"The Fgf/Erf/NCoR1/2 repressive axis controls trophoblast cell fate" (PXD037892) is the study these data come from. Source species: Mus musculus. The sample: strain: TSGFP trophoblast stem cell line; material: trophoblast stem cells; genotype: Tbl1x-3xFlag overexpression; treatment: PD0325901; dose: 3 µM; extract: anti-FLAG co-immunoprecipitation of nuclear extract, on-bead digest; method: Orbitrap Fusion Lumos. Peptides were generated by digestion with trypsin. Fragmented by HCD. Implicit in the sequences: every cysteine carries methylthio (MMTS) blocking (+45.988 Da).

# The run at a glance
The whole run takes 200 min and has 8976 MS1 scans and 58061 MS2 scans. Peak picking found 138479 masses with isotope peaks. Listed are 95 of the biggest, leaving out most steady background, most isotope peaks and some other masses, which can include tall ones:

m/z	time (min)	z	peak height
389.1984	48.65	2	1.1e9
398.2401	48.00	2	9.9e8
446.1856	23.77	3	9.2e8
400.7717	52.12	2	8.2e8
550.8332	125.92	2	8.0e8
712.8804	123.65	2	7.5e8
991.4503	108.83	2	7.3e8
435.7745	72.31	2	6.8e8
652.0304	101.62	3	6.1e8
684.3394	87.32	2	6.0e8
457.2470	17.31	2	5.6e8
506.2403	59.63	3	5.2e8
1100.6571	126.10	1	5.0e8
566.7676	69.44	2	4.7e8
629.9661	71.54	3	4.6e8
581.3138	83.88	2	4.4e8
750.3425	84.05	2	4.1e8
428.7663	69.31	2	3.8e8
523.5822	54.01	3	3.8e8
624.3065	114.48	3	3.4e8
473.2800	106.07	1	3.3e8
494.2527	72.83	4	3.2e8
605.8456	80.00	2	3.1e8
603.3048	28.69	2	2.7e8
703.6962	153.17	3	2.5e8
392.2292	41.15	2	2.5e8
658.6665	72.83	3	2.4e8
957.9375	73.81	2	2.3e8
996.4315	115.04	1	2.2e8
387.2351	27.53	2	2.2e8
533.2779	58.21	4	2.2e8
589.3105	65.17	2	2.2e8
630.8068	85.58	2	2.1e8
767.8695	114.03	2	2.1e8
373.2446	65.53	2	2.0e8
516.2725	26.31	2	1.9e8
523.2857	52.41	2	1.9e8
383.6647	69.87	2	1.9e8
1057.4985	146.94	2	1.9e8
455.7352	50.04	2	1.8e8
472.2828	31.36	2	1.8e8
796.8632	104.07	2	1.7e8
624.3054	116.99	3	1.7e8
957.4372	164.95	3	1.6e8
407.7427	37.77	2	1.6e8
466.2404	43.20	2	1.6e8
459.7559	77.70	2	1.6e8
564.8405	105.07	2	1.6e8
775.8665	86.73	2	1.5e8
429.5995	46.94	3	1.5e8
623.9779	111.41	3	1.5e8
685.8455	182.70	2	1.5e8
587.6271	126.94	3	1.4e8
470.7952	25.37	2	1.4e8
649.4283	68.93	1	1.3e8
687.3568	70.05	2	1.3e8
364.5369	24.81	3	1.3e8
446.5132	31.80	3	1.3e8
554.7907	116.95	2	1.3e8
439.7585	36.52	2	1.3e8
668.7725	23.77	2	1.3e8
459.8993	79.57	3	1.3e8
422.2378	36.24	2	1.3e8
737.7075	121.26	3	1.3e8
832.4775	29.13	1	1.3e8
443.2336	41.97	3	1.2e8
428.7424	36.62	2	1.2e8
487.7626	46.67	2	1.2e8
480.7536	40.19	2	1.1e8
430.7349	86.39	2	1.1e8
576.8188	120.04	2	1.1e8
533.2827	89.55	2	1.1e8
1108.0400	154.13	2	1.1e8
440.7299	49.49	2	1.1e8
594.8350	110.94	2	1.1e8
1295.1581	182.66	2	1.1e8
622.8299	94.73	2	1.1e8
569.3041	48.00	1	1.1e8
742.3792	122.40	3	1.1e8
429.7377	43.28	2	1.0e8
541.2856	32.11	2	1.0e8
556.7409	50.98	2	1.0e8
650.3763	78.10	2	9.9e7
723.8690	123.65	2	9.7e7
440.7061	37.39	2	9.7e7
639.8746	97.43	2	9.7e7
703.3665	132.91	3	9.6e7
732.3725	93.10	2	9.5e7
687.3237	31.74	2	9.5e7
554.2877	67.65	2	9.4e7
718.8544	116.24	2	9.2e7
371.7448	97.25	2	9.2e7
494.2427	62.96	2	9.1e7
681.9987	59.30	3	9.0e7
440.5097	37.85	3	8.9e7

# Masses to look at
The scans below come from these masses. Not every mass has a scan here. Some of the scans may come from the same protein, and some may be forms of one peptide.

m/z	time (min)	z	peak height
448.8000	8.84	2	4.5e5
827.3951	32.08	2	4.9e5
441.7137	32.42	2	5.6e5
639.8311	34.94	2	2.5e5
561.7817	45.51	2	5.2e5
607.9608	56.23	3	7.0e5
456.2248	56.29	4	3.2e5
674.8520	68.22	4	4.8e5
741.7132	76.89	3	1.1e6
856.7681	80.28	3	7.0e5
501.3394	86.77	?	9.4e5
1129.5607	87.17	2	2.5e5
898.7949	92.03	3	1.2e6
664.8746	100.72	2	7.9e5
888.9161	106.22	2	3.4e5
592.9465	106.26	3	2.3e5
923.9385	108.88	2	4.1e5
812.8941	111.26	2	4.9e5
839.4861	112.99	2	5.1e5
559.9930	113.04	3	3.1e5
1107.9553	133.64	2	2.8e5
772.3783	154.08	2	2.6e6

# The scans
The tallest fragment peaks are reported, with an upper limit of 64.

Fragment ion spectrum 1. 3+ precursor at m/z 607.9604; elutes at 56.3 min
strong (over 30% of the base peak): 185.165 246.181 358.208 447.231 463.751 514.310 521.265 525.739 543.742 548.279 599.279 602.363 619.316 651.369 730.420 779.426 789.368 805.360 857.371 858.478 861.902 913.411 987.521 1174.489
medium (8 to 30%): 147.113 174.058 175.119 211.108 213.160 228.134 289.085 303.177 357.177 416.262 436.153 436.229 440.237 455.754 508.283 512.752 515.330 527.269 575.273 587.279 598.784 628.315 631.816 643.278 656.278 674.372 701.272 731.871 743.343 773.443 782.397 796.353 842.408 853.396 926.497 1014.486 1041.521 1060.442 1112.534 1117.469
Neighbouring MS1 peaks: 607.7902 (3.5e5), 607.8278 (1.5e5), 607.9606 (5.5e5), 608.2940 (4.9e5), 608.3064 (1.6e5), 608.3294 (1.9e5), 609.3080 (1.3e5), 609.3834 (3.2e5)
Explained peaks:
- 175.119: y(1)
- 440.237: y(4)
- 527.269: y(5)
- 628.315: y(6)
- 743.343: y(7)
- 842.408: y(8)
- 731.871: y(14) 2+
- 782.397: y(15) 2+
Candidates, best first:
- EETPLSHSVVDTSGAHR (probable)
Protein: BCL-6 corepressor (Bcor, Q8CGN4)
Probably mixed in: LNEQQSVLQR [z=2] - b(2) 228.134, y(2) 303.177, b(3) 357.177, y(3) 416.262, y(4) 515.330, y(5) 602.363, y(6) 730.420, y(7) 858.478, y(8) 987.521

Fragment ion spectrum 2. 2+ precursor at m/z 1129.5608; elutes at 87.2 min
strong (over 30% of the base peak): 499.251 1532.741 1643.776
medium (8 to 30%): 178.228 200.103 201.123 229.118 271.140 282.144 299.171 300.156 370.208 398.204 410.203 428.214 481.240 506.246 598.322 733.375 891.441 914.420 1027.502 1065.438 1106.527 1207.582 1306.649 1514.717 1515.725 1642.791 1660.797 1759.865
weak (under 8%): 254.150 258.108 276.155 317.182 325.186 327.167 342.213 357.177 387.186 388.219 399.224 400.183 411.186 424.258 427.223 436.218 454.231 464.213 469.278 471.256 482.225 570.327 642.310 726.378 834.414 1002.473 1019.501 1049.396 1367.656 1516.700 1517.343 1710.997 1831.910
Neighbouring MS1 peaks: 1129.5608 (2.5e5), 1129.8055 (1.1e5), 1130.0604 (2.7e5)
Explained peaks:
- 276.155: y(2)
- 506.246: y(4)
- 733.375: y(6)
- 834.414: y(7)
- 891.441: y(8)
- 1019.501: y(9)
- 1106.527: y(10)
- 1207.582: y(11)
- 1306.649: y(12)
- 1532.741: y(14)
- 1660.797: y(15)
- 1759.865: y(16)
- 229.118: b(2)
- 300.156: b(3)
- 428.214: b(4)
- 499.251: b(5)
- 598.322: b(6)
- 726.378: b(7)
- 387.186: y(3)-H2O
- 1002.473: y(9)-NH3
- 1514.717: y(14)-H2O
- 1515.725: y(14)-NH3
- 1642.791: y(15)-H2O
- 1643.776: y(15)-NH3
- 282.144: b(3)-H2O
- 410.203: b(4)-H2O
- 411.186: b(4)-NH3
- 481.240: b(5)-H2O
- 482.225: b(5)-NH3
- 201.123: a(2)
- 471.256: a(5)
- 570.327: a(6)
- 200.103: internal AQ
- 271.140: internal AQA
- 299.171: internal VAQ
- 325.186: internal VQP
- 370.208: internal VAQA
- 454.231: internal VQPE
- 642.310: internal PEVTSQ
Candidates, best first:
- EVAQAVQPEVTSQGTNITEEK (secure)
Protein: BCL-6 corepressor (Bcor, Q8CGN4)

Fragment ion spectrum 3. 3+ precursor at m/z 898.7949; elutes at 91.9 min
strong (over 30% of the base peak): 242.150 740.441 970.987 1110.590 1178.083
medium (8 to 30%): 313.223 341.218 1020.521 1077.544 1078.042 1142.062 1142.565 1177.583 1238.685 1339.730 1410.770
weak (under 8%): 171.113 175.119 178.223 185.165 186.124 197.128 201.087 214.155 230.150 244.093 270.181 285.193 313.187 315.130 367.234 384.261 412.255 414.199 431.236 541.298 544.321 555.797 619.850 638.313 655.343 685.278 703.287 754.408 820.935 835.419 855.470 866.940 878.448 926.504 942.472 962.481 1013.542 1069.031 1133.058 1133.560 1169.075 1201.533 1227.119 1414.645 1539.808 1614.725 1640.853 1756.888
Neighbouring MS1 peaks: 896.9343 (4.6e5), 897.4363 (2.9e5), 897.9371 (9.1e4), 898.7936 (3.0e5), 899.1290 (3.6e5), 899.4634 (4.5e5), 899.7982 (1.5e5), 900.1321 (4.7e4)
Explained peaks:
- 175.119: y(1)
- 431.236: y(3)
- 544.321: y(4)
- 740.441: y(6)
- 855.470: y(7)
- 926.504: y(8)
- 1013.542: y(9)
- 1110.590: y(10)
- 555.797: y(10) 2+
- 1238.685: y(11)
- 619.850: y(11) 2+
- 1339.730: y(12)
- 1410.770: y(13)
- 1539.808: y(14)
- 1640.853: y(15)
- 820.935: y(15) 2+
- 878.448: y(16) 2+
- 942.472: y(17) 2+
- 970.987: y(18) 2+
- 1020.521: y(19) 2+
- 1077.544: y(20) 2+
- 1142.062: y(21) 2+
- 1177.583: y(22) 2+
- 1227.119: y(23) 2+
- 242.150: b(3)
- 341.218: b(4)
- 412.255: b(5)
- 541.298: b(6)
- 655.343: b(7)
- 754.408: b(8)
- 962.481: y(18)-NH3 2+
- 1069.031: y(20)-NH3 2+
- 1133.058: y(21)-H2O 2+
- 1133.560: y(21)-NH3 2+
- 1169.075: y(22)-NH3 2+
- 638.313: b(7)-NH3
- 214.155: a(3)
- 313.223: a(4)
- 384.261: a(5)
- 171.113: internal GL
- 197.128: internal PV
- 201.087: internal AE
- 230.150: internal TK
- 244.093: internal EN
- 270.181: internal GLV
- 313.187: internal KPS
- 315.130: internal AEN
- 414.199: internal VAEN
- 1078.042: y(20) 2+ isotope
- 1142.565: y(21) 2+ isotope
- 1178.083: y(22) 2+ isotope
Candidates, best first:
- AGLVAENVGQDTEATKPSADPVIQQR (secure)
Protein: BCL-6 corepressor (Bcor, Q8CGN4)

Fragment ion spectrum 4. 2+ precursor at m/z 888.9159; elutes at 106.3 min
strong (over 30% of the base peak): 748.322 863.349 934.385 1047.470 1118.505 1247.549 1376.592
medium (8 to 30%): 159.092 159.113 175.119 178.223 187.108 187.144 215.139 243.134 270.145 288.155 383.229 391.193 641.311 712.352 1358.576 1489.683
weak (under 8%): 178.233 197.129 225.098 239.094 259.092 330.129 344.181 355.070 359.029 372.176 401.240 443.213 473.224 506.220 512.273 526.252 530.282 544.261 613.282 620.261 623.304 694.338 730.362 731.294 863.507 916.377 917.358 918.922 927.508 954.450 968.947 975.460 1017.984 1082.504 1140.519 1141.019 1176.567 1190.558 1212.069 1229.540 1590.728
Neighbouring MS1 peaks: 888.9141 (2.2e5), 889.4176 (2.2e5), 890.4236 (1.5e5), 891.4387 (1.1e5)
Explained peaks:
- 175.119: y(1)
- 391.193: y(3)
- 506.220: y(4)
- 620.261: y(5)
- 748.322: y(6)
- 863.349: y(7)
- 934.385: y(8)
- 1047.470: y(9)
- 1118.505: y(10)
- 1247.549: y(11)
- 1376.592: y(12)
- 1489.683: y(13)
- 1590.728: y(14)
- 187.108: b(2)
- 288.155: b(3)
- 401.240: b(4)
- 530.282: b(5)
- 730.362: b(7)
- 731.294: y(6)-NH3
- 916.377: y(8)-H2O
- 917.358: y(8)-NH3
- 1229.540: y(11)-H2O
- 1358.576: y(12)-H2O
- 270.145: b(3)-H2O
- 383.229: b(4)-H2O
- 512.273: b(5)-H2O
- 641.311: b(6)-H2O
- 712.352: b(7)-H2O
- 159.113: a(2)
- 187.144: internal TL-CO
- 197.129: internal TL-H2O
- 215.139: internal TL
- 243.134: internal LE
- 259.092: internal EE
- 330.129: internal EEA
- 344.181: internal TLE
- 372.176: internal LEE
- 443.213: internal LEEA
- 473.224: internal TLEE
Candidates, best first:
- SVTLEEAIADQNDSER (secure)
Protein: BCL-6 corepressor (Bcor, Q8CGN4)

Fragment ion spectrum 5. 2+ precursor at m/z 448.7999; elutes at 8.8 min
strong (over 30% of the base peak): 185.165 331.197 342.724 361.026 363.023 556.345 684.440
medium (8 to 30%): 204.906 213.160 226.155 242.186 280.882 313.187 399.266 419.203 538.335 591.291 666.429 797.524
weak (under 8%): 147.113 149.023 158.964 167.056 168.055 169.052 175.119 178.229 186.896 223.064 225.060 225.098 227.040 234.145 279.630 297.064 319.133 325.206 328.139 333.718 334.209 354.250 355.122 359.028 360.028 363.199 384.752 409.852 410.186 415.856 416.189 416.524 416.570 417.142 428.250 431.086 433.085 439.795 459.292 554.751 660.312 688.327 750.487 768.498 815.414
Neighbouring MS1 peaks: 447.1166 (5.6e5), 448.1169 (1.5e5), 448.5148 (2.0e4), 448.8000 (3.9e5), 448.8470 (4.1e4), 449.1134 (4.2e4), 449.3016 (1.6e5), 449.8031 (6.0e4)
Explained peaks:
- 147.113: y(1)
- 234.145: y(2)
- 331.197: y(3)
- 459.292: y(4)
- 556.345: y(5)
- 684.440: y(6)
- 342.724: y(6) 2+
- 797.524: y(7)
- 399.266: y(7) 2+
- 213.160: b(2)
- 750.487: b(7)
- 313.187: y(3)-H2O
- 538.335: y(5)-H2O
- 666.429: y(6)-H2O
- 333.718: y(6)-H2O 2+
- 334.209: y(6)-NH3 2+
- 185.165: a(2)
- 439.795: precursor-H2O 2+
- 226.155: internal KP
- 242.186: internal LK
- 354.250: internal KPK
Candidates, best first:
- VLKPKPSK (secure)
Protein: BCL-6 corepressor (Bcor, Q8CGN4)

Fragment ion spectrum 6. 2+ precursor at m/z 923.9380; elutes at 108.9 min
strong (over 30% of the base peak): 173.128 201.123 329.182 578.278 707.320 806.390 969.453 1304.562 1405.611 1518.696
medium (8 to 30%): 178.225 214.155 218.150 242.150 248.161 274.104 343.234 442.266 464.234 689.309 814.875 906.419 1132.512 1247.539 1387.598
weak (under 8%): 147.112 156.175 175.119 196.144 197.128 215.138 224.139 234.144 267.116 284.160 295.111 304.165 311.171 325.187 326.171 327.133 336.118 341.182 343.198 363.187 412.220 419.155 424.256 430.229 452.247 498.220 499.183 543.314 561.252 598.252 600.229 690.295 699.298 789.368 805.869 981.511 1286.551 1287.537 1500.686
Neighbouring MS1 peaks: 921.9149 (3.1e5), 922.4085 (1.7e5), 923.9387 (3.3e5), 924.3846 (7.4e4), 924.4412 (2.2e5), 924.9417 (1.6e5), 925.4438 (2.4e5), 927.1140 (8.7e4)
Explained peaks:
- 147.112: y(1)
- 248.161: y(2)
- 363.187: y(3)
- 464.234: y(4)
- 578.278: y(5)
- 707.320: y(6)
- 806.390: y(7)
- 969.453: y(8)
- 1132.512: y(9)
- 1247.539: y(10)
- 1304.562: y(11)
- 1405.611: y(12)
- 1518.696: y(13)
- 201.123: b(2)
- 329.182: b(3)
- 442.266: b(4)
- 543.314: b(5)
- 561.252: y(5)-NH3
- 689.309: y(6)-H2O
- 690.295: y(6)-NH3
- 789.368: y(7)-NH3
- 1286.551: y(11)-H2O
- 1287.537: y(11)-NH3
- 1387.598: y(12)-H2O
- 1500.686: y(13)-H2O
- 814.875: y(14)-H2O 2+
- 311.171: b(3)-H2O
- 424.256: b(4)-H2O
- 173.128: a(2)
- 197.128: internal IT-H2O
- 214.155: internal LQ-CO
- 215.138: internal IT
- 242.150: internal LQ
- 274.104: internal TGD
- 325.187: internal QIT-H2O
- 327.133: internal YY
- 336.118: internal GDY
- 343.198: internal QIT
- 499.183: internal GDYY
Candidates, best first:
- SLQITGDYYVENTDTK (secure)
Protein: BCL-6 corepressor (Bcor, Q8CGN4)

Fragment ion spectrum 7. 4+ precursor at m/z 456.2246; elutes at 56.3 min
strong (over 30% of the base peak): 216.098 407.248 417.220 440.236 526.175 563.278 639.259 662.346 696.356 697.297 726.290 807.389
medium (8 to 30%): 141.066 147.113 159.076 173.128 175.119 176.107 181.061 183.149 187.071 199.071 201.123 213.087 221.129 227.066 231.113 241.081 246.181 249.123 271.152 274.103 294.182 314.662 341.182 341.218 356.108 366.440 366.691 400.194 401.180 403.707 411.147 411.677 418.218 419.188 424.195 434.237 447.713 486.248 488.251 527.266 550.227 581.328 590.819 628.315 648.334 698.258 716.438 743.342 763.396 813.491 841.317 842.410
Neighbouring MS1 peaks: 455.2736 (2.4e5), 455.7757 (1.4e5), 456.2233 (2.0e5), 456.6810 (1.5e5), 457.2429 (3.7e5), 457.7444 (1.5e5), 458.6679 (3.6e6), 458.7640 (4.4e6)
Same neutral mass as scan 1, in a different charge state and at about the same time. The peaks in common include scan 1's y(1), y(4), y(5), y(6), y(7) and y(8).
Explained peaks:
- 175.119: y(1)
- 440.236: y(4)
- 527.266: y(5)
- 628.315: y(6)
- 314.662: y(6) 2+
- 743.342: y(7)
- 842.410: y(8)
- 488.251: y(14) 3+
- 366.440: y(14) 4+
- 241.081: b(2)-H2O
- 366.691: y(14) 4+ isotope
Candidates, best first:
- EETPLSHSVVDTSGAHR (probable)
Protein: BCL-6 corepressor (Bcor, Q8CGN4)

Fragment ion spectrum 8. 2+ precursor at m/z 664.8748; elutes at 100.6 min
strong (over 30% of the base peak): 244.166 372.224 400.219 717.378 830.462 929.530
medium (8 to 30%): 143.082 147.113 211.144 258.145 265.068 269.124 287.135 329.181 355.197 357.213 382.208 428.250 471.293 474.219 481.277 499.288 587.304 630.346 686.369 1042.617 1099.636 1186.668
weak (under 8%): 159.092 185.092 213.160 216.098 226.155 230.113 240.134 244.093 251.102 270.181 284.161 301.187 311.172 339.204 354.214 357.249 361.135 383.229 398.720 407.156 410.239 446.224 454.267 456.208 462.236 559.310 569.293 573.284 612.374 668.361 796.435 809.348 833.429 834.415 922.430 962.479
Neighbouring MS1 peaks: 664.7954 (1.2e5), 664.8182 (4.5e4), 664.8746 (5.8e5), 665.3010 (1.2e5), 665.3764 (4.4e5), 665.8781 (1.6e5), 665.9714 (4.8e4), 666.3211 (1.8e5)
Explained peaks:
- 147.113: y(1)
- 244.166: y(2)
- 357.249: y(3)
- 630.346: y(6)
- 717.378: y(7)
- 830.462: y(8)
- 929.530: y(9)
- 1042.617: y(10)
- 1099.636: y(11)
- 1186.668: y(12)
- 143.082: b(2)
- 230.113: b(3)
- 287.135: b(4)
- 400.219: b(5)
- 499.288: b(6)
- 612.374: b(7)
- 226.155: y(2)-H2O
- 269.124: b(4)-H2O
- 382.208: b(5)-H2O
- 481.277: b(6)-H2O
- 372.224: a(5)
- 471.293: a(6)
- 211.144: internal IP
- 213.160: internal LV
- 216.098: internal ASG
- 240.134: internal SGL-H2O
- 258.145: internal SGL
- 270.181: internal GLV
- 329.181: internal ASGL
- 357.213: internal SGLV
- 361.135: internal SGSE
Candidates, best first:
- AASGLVLSGSEIPK (secure)
Protein: BCL-6 corepressor (Bcor, Q8CGN4)

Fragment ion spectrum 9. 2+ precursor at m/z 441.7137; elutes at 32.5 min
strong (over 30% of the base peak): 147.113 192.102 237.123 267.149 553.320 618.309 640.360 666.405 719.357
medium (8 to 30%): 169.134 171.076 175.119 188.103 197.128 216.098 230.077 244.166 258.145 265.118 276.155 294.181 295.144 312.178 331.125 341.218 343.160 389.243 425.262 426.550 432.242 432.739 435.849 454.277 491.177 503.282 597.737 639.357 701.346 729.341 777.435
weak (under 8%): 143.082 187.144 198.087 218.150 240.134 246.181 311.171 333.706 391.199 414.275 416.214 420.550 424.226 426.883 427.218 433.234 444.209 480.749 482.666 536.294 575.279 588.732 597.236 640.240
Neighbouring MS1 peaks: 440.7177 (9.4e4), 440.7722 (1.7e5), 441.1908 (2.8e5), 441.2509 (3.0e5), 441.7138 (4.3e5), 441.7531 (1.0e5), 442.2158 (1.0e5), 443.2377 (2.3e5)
Explained peaks:
- 147.113: y(1)
- 276.155: y(2)
- 389.243: y(3)
- 503.282: y(4)
- 618.309: y(5)
- 719.357: y(6)
- 265.118: b(2)
- 258.145: y(2)-H2O
- 701.346: y(6)-H2O
- 237.123: a(2)
- 331.125: internal TDN
- 343.160: internal DNI
- 444.209: internal TDNI
Candidates, best first:
- YTDNIEK (secure)
Protein: BCL-6 corepressor (Bcor, Q8CGN4)

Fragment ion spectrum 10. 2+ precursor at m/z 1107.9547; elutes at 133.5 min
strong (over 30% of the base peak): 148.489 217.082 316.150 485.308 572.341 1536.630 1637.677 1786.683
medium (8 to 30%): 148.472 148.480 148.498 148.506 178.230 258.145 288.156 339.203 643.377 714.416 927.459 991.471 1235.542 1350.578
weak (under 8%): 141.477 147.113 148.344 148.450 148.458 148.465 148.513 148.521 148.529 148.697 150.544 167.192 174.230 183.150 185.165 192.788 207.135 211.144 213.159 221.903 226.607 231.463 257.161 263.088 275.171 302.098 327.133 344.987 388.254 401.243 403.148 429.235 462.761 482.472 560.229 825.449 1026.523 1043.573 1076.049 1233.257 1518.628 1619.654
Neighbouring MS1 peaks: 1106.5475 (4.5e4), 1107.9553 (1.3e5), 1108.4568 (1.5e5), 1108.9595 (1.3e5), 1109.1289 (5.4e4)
Explained peaks:
- 147.113: y(1)
- 275.171: y(2)
- 388.254: y(3)
- 485.308: y(4)
- 572.341: y(5)
- 643.377: y(6)
- 714.416: y(7)
- 991.471: y(9)
- 1235.542: y(11)
- 1350.578: y(12)
- 1536.630: y(14)
- 1637.677: y(15)
- 1786.683: y(16)
- 217.082: b(2)
- 316.150: b(3)
- 429.235: b(4)
- 257.161: y(2)-H2O
- 258.145: y(2)-NH3
- 825.449: y(8)-NH3
- 1518.628: y(14)-H2O
- 1619.654: y(15)-H2O
- 288.156: a(3)
- 401.243: a(4)
- 183.150: internal PL-CO
- 185.165: internal VL-CO
- 211.144: internal PL
- 213.159: internal VL
- 263.088: internal LC
- 302.098: internal GED
- 339.203: internal PLQ
- 403.148: internal TGED
Candidates, best first:
- TDVLCTGEDEDCQAASPLQK (secure)
Protein: BCL-6 corepressor (Bcor, Q8CGN4)

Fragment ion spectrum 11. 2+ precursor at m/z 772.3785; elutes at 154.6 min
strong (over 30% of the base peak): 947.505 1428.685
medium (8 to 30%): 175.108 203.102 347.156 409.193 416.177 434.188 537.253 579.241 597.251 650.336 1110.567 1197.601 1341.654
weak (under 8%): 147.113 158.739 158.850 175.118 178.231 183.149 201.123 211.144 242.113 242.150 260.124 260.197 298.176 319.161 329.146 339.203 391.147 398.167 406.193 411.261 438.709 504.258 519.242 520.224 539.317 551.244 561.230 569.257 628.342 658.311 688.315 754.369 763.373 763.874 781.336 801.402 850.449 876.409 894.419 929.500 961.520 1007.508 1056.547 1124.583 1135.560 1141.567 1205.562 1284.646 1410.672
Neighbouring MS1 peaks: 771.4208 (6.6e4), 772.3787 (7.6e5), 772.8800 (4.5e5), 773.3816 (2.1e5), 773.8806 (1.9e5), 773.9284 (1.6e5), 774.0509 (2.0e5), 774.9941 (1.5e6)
Explained peaks:
- 147.113: y(1)
- 260.197: y(2)
- 409.193: y(3)
- 961.520: y(8)
- 1124.583: y(9)
- 1135.560: b(11)
- 763.373: precursor-H2O 2+
Candidates, best first:
- SSGTSYPDVLKCLK (probable)
Protein: Serine protease 1 (PRSS1, P00760, Bos taurus), a common contaminant

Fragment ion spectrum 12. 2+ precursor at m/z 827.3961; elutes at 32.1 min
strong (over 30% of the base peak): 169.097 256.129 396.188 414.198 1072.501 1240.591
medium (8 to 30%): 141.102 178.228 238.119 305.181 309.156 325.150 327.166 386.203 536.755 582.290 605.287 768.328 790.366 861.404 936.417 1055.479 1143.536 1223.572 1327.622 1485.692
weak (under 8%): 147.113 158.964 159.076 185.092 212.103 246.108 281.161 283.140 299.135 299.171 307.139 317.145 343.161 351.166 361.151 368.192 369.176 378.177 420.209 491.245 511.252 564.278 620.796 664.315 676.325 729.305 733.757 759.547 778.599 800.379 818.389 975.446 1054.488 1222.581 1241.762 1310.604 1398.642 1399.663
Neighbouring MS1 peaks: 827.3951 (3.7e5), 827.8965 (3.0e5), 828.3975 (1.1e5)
Explained peaks:
- 147.113: y(1)
- 305.181: y(3)
- 420.209: y(4)
- 491.245: y(5)
- 605.287: y(6)
- 676.325: y(7)
- 790.366: y(8)
- 861.404: y(9)
- 975.446: y(10)
- 1072.501: y(11)
- 536.755: y(11) 2+
- 1143.536: y(12)
- 1240.591: y(13)
- 620.796: y(13) 2+
- 1327.622: y(14)
- 664.315: y(14) 2+
- 1485.692: y(16)
- 169.097: b(2)
- 256.129: b(3)
- 327.166: b(4)
- 414.198: b(5)
- 511.252: b(6)
- 582.290: b(7)
- 1054.488: y(11)-H2O
- 1055.479: y(11)-NH3
- 1222.581: y(13)-H2O
- 1223.572: y(13)-NH3
- 1310.604: y(14)-NH3
- 238.119: b(3)-H2O
- 309.156: b(4)-H2O
- 396.188: b(5)-H2O
- 564.278: b(7)-H2O
- 141.102: a(2)
- 299.171: a(4)
- 386.203: a(5)
- 818.389: precursor-H2O 2+
- 159.076: internal AS
- 185.092: internal SP
- 212.103: internal PN
- 246.108: internal SAS
- 283.140: internal APN
- 317.145: internal ASAS
- 343.161: internal SASP
Candidates, best first:
- PASASPAPNANANADGTK (secure)
Protein: BCL-6 corepressor (Bcor, Q8CGN4)

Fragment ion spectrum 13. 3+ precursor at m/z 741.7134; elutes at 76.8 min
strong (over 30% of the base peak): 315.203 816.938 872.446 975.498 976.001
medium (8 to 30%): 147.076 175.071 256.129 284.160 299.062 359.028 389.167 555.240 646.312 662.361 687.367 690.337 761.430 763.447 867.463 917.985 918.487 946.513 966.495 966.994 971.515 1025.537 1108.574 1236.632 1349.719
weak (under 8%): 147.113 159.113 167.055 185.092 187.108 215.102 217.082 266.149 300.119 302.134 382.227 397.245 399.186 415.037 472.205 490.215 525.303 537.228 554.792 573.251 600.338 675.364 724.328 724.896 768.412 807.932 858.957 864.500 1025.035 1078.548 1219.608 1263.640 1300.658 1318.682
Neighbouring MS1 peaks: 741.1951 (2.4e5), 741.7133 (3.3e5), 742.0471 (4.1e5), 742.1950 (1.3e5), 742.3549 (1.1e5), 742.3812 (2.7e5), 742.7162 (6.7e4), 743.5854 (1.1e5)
Explained peaks:
- 147.113: y(1)
- 315.203: y(3)
- 687.367: y(7)
- 872.446: y(9)
- 971.515: y(10)
- 1108.574: y(11)
- 554.792: y(11) 2+
- 1236.632: y(12)
- 1349.719: y(13)
- 675.364: y(13) 2+
- 724.896: y(14) 2+
- 768.412: y(15) 2+
- 816.938: y(16) 2+
- 867.463: y(17) 2+
- 917.985: y(18) 2+
- 975.498: y(19) 2+
- 1025.035: y(20) 2+
- 175.071: b(2)
- 389.167: b(4)
- 490.215: b(5)
- 1219.608: y(12)-NH3
- 807.932: y(16)-H2O 2+
- 858.957: y(17)-NH3 2+
- 966.495: y(19)-H2O 2+
- 966.994: y(19)-NH3 2+
- 256.129: b(3)-H2O
- 472.205: b(5)-H2O
- 573.251: b(6)-H2O
- 147.076: a(2)
- 159.113: internal SV-CO
- 185.092: internal PS
- 187.108: internal SV
- 215.102: internal VD
- 217.082: internal DT
- 266.149: internal PSV-H2O
- 284.160: internal PSV
- 302.134: internal SVD
- 397.245: internal PSVI
- 525.303: internal PSVIQ
- 662.361: internal PSVIQH
- 918.487: y(18) 2+ isotope
- 976.001: y(19) 2+ isotope
- 1025.537: y(20) 2+ isotope
Candidates, best first:
- SSVDTTPSVIQHVGQPSSTPAK (secure)
Protein: BCL-6 corepressor (Bcor, Q8CGN4)

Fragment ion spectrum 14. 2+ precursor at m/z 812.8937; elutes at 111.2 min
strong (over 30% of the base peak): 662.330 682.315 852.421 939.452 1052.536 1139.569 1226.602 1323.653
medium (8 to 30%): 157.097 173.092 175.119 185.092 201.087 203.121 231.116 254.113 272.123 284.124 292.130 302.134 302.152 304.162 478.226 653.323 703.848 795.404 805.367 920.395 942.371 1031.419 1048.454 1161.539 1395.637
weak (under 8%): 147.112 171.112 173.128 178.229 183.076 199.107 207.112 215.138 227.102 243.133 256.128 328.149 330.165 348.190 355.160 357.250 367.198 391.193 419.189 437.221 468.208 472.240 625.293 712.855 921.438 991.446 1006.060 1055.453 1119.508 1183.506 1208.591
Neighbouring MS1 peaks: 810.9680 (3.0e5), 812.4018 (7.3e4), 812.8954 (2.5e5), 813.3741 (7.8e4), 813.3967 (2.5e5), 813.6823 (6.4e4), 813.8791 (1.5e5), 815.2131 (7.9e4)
Explained peaks:
- 175.119: y(1)
- 304.162: y(2)
- 391.193: y(3)
- 478.226: y(4)
- 625.293: y(5)
- 682.315: y(6)
- 795.404: y(7)
- 852.421: y(8)
- 939.452: y(9)
- 1052.536: y(10)
- 1139.569: y(11)
- 1226.602: y(12)
- 1323.653: y(13)
- 662.330: y(13) 2+
- 712.855: y(14) 2+
- 201.087: b(2)
- 302.134: b(3)
- 921.438: y(9)-H2O
- 1208.591: y(12)-H2O
- 653.323: y(13)-H2O 2+
- 703.848: y(14)-H2O 2+
- 183.076: b(2)-H2O
- 284.124: b(3)-H2O
- 468.208: b(5)-H2O
- 173.092: a(2)
- 157.097: internal PS-CO
- 171.112: internal GL
- 185.092: internal PS
- 199.107: internal TP
- 254.113: internal PSS-H2O
- 272.123: internal PSS
- 292.130: internal GFS
- 472.240: internal PSSLS
Candidates, best first:
- EATPSSLSGLGFSSER (secure)
Protein: BCL-6 corepressor (Bcor, Q8CGN4)

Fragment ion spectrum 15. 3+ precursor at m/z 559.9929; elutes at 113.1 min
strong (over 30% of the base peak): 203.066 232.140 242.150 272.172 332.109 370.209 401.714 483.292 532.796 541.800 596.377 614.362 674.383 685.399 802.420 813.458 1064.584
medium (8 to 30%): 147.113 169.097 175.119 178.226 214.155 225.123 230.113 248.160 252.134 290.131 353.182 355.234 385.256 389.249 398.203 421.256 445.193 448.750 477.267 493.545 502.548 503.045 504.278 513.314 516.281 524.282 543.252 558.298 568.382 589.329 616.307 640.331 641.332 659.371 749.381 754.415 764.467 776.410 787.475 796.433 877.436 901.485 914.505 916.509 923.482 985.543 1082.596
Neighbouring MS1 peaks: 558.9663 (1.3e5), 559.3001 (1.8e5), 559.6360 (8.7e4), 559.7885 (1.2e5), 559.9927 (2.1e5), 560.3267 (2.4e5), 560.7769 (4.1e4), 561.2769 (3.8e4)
Explained peaks:
- 175.119: y(1)
- 272.172: y(2)
- 385.256: y(3)
- 513.314: y(4)
- 614.362: y(5)
- 685.399: y(6)
- 813.458: y(7)
- 914.505: y(8)
- 985.543: y(9)
- 1082.596: y(10)
- 541.800: y(10) 2+
- 242.150: b(2)
- 370.209: b(3)
- 483.292: b(4)
- 596.377: b(5)
- 764.467: b(7)
- 796.433: y(7)-NH3
- 448.750: y(8)-H2O 2+
- 1064.584: y(10)-H2O
- 532.796: y(10)-H2O 2+
- 225.123: b(2)-NH3
- 353.182: b(3)-NH3
- 214.155: a(2)
- 568.382: a(5)
- 169.097: internal PA
- 230.113: internal TQ
- 355.234: internal QLL
- 398.203: internal PATQ
Candidates, best first:
- LQQLLPATQATQLPR (secure)
Protein: BCL-6 corepressor (Bcor, Q8CGN4)

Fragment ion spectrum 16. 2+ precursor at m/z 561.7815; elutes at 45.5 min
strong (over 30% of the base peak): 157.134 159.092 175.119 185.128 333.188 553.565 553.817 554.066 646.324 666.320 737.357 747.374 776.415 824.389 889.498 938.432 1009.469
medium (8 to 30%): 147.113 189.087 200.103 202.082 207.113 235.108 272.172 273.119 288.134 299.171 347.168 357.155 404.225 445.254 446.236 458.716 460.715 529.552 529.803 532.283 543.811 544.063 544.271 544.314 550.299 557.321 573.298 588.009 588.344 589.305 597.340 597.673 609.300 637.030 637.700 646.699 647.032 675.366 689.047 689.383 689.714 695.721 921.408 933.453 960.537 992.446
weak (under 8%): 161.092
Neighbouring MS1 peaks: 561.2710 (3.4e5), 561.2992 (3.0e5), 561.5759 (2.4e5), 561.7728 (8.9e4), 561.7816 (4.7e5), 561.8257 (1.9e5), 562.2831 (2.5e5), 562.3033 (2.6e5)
Explained peaks:
- 175.119: y(1)
- 347.168: y(3)
- 446.236: y(4)
- 609.300: y(5)
- 666.320: y(6)
- 737.357: y(7)
- 824.389: y(8)
- 938.432: y(9)
- 1009.469: y(10)
- 185.128: b(2)
- 299.171: b(3)
- 273.119: y(2)-NH3
- 921.408: y(9)-NH3
- 460.715: y(9)-H2O 2+
- 992.446: y(10)-NH3
- 157.134: a(2)
Candidates, best first:
- IANSAGYVGDR (secure)
Protein: BCL-6 corepressor (Bcor, Q8CGN4)
Probably mixed in: YALTGDEVKK [z=2] - y(1) 147.113, b(2) 235.108, y(6) 675.366, y(7) 776.415, y(8) 889.498, y(9) 960.537

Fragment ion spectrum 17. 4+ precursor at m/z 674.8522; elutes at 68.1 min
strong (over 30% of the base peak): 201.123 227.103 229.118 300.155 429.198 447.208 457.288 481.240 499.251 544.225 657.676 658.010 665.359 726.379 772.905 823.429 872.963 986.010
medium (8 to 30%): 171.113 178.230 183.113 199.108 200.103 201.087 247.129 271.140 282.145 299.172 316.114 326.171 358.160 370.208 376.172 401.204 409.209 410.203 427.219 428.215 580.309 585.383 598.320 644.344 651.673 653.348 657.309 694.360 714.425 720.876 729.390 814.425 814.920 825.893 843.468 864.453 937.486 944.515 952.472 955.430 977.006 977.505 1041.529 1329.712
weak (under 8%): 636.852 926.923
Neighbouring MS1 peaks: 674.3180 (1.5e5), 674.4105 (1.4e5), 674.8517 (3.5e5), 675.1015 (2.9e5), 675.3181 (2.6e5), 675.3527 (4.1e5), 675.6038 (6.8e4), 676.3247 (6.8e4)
Against scan 2, this peptide measures about 438.27 Da heavier. The peaks in common include scan 2's b(2), b(3), b(4), b(5), b(6) and b(7). Shifted by that mass: that scan's y(2) to 714.425 (y(6) here), y(4) to 944.515 (y(8) here), y(8) to 1329.712 (y(12) here).
Explained peaks:
- 457.288: y(4)
- 585.383: y(5)
- 714.425: y(6)
- 843.468: y(7)
- 944.515: y(8)
- 636.852: y(11) 2+
- 1329.712: y(12)
- 665.359: y(12) 2+
- 729.390: y(13) 2+
- 772.905: y(14) 2+
- 872.963: y(16) 2+
- 937.486: y(17) 2+
- 986.010: y(18) 2+
- 657.676: y(18) 3+
- 229.118: b(2)
- 300.155: b(3)
- 428.215: b(4)
- 499.251: b(5)
- 598.320: b(6)
- 726.379: b(7)
- 823.429: b(8)
- 952.472: b(9)
- 720.876: y(13)-NH3 2+
- 814.425: y(15)-H2O 2+
- 814.920: y(15)-NH3 2+
- 864.453: y(16)-NH3 2+
- 977.006: y(18)-H2O 2+
- 977.505: y(18)-NH3 2+
- 1041.529: y(19)-NH3 2+
- 282.145: b(3)-H2O
- 410.203: b(4)-H2O
- 481.240: b(5)-H2O
- 580.309: b(6)-H2O
- 201.123: a(2)
- 171.113: internal VA
- 199.108: internal PE-CO
- 200.103: internal AQ
- 227.103: internal PE
- 271.140: internal AQA
- 299.172: internal VAQ
- 326.171: internal PEV
- 370.208: internal VAQA
- 427.219: internal PEVT
- 658.010: y(18) 3+ isotope
Candidates, best first:
- EVAQAVQPEVTSQGTNITEEKPGRK (secure)
Protein: BCL-6 corepressor (Bcor, Q8CGN4)

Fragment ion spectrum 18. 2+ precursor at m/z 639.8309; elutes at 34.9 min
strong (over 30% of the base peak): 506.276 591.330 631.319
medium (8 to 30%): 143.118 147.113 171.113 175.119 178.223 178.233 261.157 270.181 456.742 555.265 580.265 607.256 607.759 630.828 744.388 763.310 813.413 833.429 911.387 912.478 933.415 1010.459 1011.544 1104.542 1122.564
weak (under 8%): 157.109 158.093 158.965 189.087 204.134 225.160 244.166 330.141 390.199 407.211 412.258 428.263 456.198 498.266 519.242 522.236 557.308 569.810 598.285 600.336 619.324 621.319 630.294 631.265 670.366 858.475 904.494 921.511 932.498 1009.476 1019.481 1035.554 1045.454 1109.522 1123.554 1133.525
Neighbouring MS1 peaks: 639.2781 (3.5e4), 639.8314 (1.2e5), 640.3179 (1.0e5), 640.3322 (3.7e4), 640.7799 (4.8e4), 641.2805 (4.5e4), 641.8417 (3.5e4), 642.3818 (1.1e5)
Explained peaks:
- 175.119: y(1)
- 1009.476: y(10)
- 1122.564: y(11)
- 670.366: b(7)
- 833.429: b(8)
- 932.498: b(9)
- 1104.542: b(11)
- 157.109: y(1)-H2O
- 158.093: y(1)-NH3
- 330.141: y(3)-NH3
- 630.828: precursor-H2O 2+
- 631.319: precursor-NH3 2+
Candidates, best first:
- RIANSAGYVGDR (secure)
Protein: BCL-6 corepressor (Bcor, Q8CGN4)

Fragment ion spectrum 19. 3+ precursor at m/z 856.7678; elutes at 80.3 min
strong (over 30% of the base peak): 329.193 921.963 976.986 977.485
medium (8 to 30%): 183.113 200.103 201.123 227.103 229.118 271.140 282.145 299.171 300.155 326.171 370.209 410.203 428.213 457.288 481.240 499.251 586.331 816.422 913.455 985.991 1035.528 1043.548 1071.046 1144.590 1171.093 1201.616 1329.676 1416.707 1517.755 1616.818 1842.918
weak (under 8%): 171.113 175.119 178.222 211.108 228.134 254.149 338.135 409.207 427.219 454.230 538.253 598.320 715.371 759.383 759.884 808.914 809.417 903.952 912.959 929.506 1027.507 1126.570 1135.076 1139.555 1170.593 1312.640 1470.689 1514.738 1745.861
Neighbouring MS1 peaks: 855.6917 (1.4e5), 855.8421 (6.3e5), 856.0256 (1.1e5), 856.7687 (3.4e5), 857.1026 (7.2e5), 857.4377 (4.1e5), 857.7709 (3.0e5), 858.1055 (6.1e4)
Relative to scan 17, this peptide measures about 128.10 Da lighter. The peaks in common include that scan's b(2), b(3), b(4), b(5) and b(6). Moved by the same mass: scan 17's y(4) to 329.193 (y(3) here), y(5) to 457.288 (y(4) here), y(6) to 586.331 (y(5) here), y(7) to 715.371 (y(6) here), y(8) to 816.422 (y(7) here).
Explained peaks:
- 175.119: y(1)
- 329.193: y(3)
- 457.288: y(4)
- 586.331: y(5)
- 715.371: y(6)
- 816.422: y(7)
- 929.506: y(8)
- 1043.548: y(9)
- 1144.590: y(10)
- 1201.616: y(11)
- 1329.676: y(12)
- 1416.707: y(13)
- 1517.755: y(14)
- 759.383: y(14) 2+
- 1616.818: y(15)
- 808.914: y(15) 2+
- 1745.861: y(16)
- 1842.918: y(17)
- 921.963: y(17) 2+
- 985.991: y(18) 2+
- 1035.528: y(19) 2+
- 1071.046: y(20) 2+
- 1135.076: y(21) 2+
- 1170.593: y(22) 2+
- 229.118: b(2)
- 300.155: b(3)
- 428.213: b(4)
- 499.251: b(5)
- 598.320: b(6)
- 1312.640: y(12)-NH3
- 912.959: y(17)-H2O 2+
- 913.455: y(17)-NH3 2+
- 976.986: y(18)-H2O 2+
- 977.485: y(18)-NH3 2+
- 211.108: b(2)-H2O
- 282.145: b(3)-H2O
- 410.203: b(4)-H2O
- 481.240: b(5)-H2O
- 201.123: a(2)
- 171.113: internal VA
- 200.103: internal AQ
- 227.103: internal PE
- 228.134: internal VQ
- 271.140: internal AQA
- 299.171: internal VAQ
- 326.171: internal PEV
- 370.209: internal VAQA
- 427.219: internal PEVT
- 454.230: internal VQPE
- 759.884: y(14) 2+ isotope
- 809.417: y(15) 2+ isotope
- 1171.093: y(22) 2+ isotope
Candidates, best first:
- EVAQAVQPEVTSQGTNITEEKPGR (secure)
Protein: BCL-6 corepressor (Bcor, Q8CGN4)

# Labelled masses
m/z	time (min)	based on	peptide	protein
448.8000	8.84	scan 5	VLKPKPSK	Bcor
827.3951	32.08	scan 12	PASASPAPNANANADGTK	Bcor
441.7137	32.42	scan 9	YTDNIEK	Bcor
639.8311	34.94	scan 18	RIANSAGYVGDR	Bcor
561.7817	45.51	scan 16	IANSAGYVGDR	Bcor
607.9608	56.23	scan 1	EETPLSHSVVDTSGAHR	Bcor
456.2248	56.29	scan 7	EETPLSHSVVDTSGAHR	Bcor
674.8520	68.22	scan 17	EVAQAVQPEVTSQGTNITEEKPGRK	Bcor
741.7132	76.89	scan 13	SSVDTTPSVIQHVGQPSSTPAK	Bcor
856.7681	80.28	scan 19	EVAQAVQPEVTSQGTNITEEKPGR	Bcor
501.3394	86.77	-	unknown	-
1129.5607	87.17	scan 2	EVAQAVQPEVTSQGTNITEEK	Bcor
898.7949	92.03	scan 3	AGLVAENVGQDTEATKPSADPVIQQR	Bcor
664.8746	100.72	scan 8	AASGLVLSGSEIPK	Bcor
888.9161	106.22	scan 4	SVTLEEAIADQNDSER	Bcor
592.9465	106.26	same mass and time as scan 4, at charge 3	SVTLEEAIADQNDSER	Bcor
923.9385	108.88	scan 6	SLQITGDYYVENTDTK	Bcor
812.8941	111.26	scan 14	EATPSSLSGLGFSSER	Bcor
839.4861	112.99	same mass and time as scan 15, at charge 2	LQQLLPATQATQLPR	Bcor
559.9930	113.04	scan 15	LQQLLPATQATQLPR	Bcor
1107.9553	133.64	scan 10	TDVLCTGEDEDCQAASPLQK	Bcor
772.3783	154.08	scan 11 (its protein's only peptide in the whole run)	SSGTSYPDVLKCLK	PRSS1 of Bos taurus, a contaminant (rests on one peptide)

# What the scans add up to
- Scans 1, 2, 3, 4, 5, 6, 7, 8, 9, 10, 12, 13, 14, 15, 16, 17, 18 and 19: 17 peptides of BCL-6 corepressor (Bcor, Q8CGN4). These scans cover residues 47-63, 103-118, 471-484, 567-584, 588-609, 825-850, 959-966, 970-981, 1069-1084, 1239-1263, 1333-1359, 1379-1394 and 1426-1440 of its 1759 residues.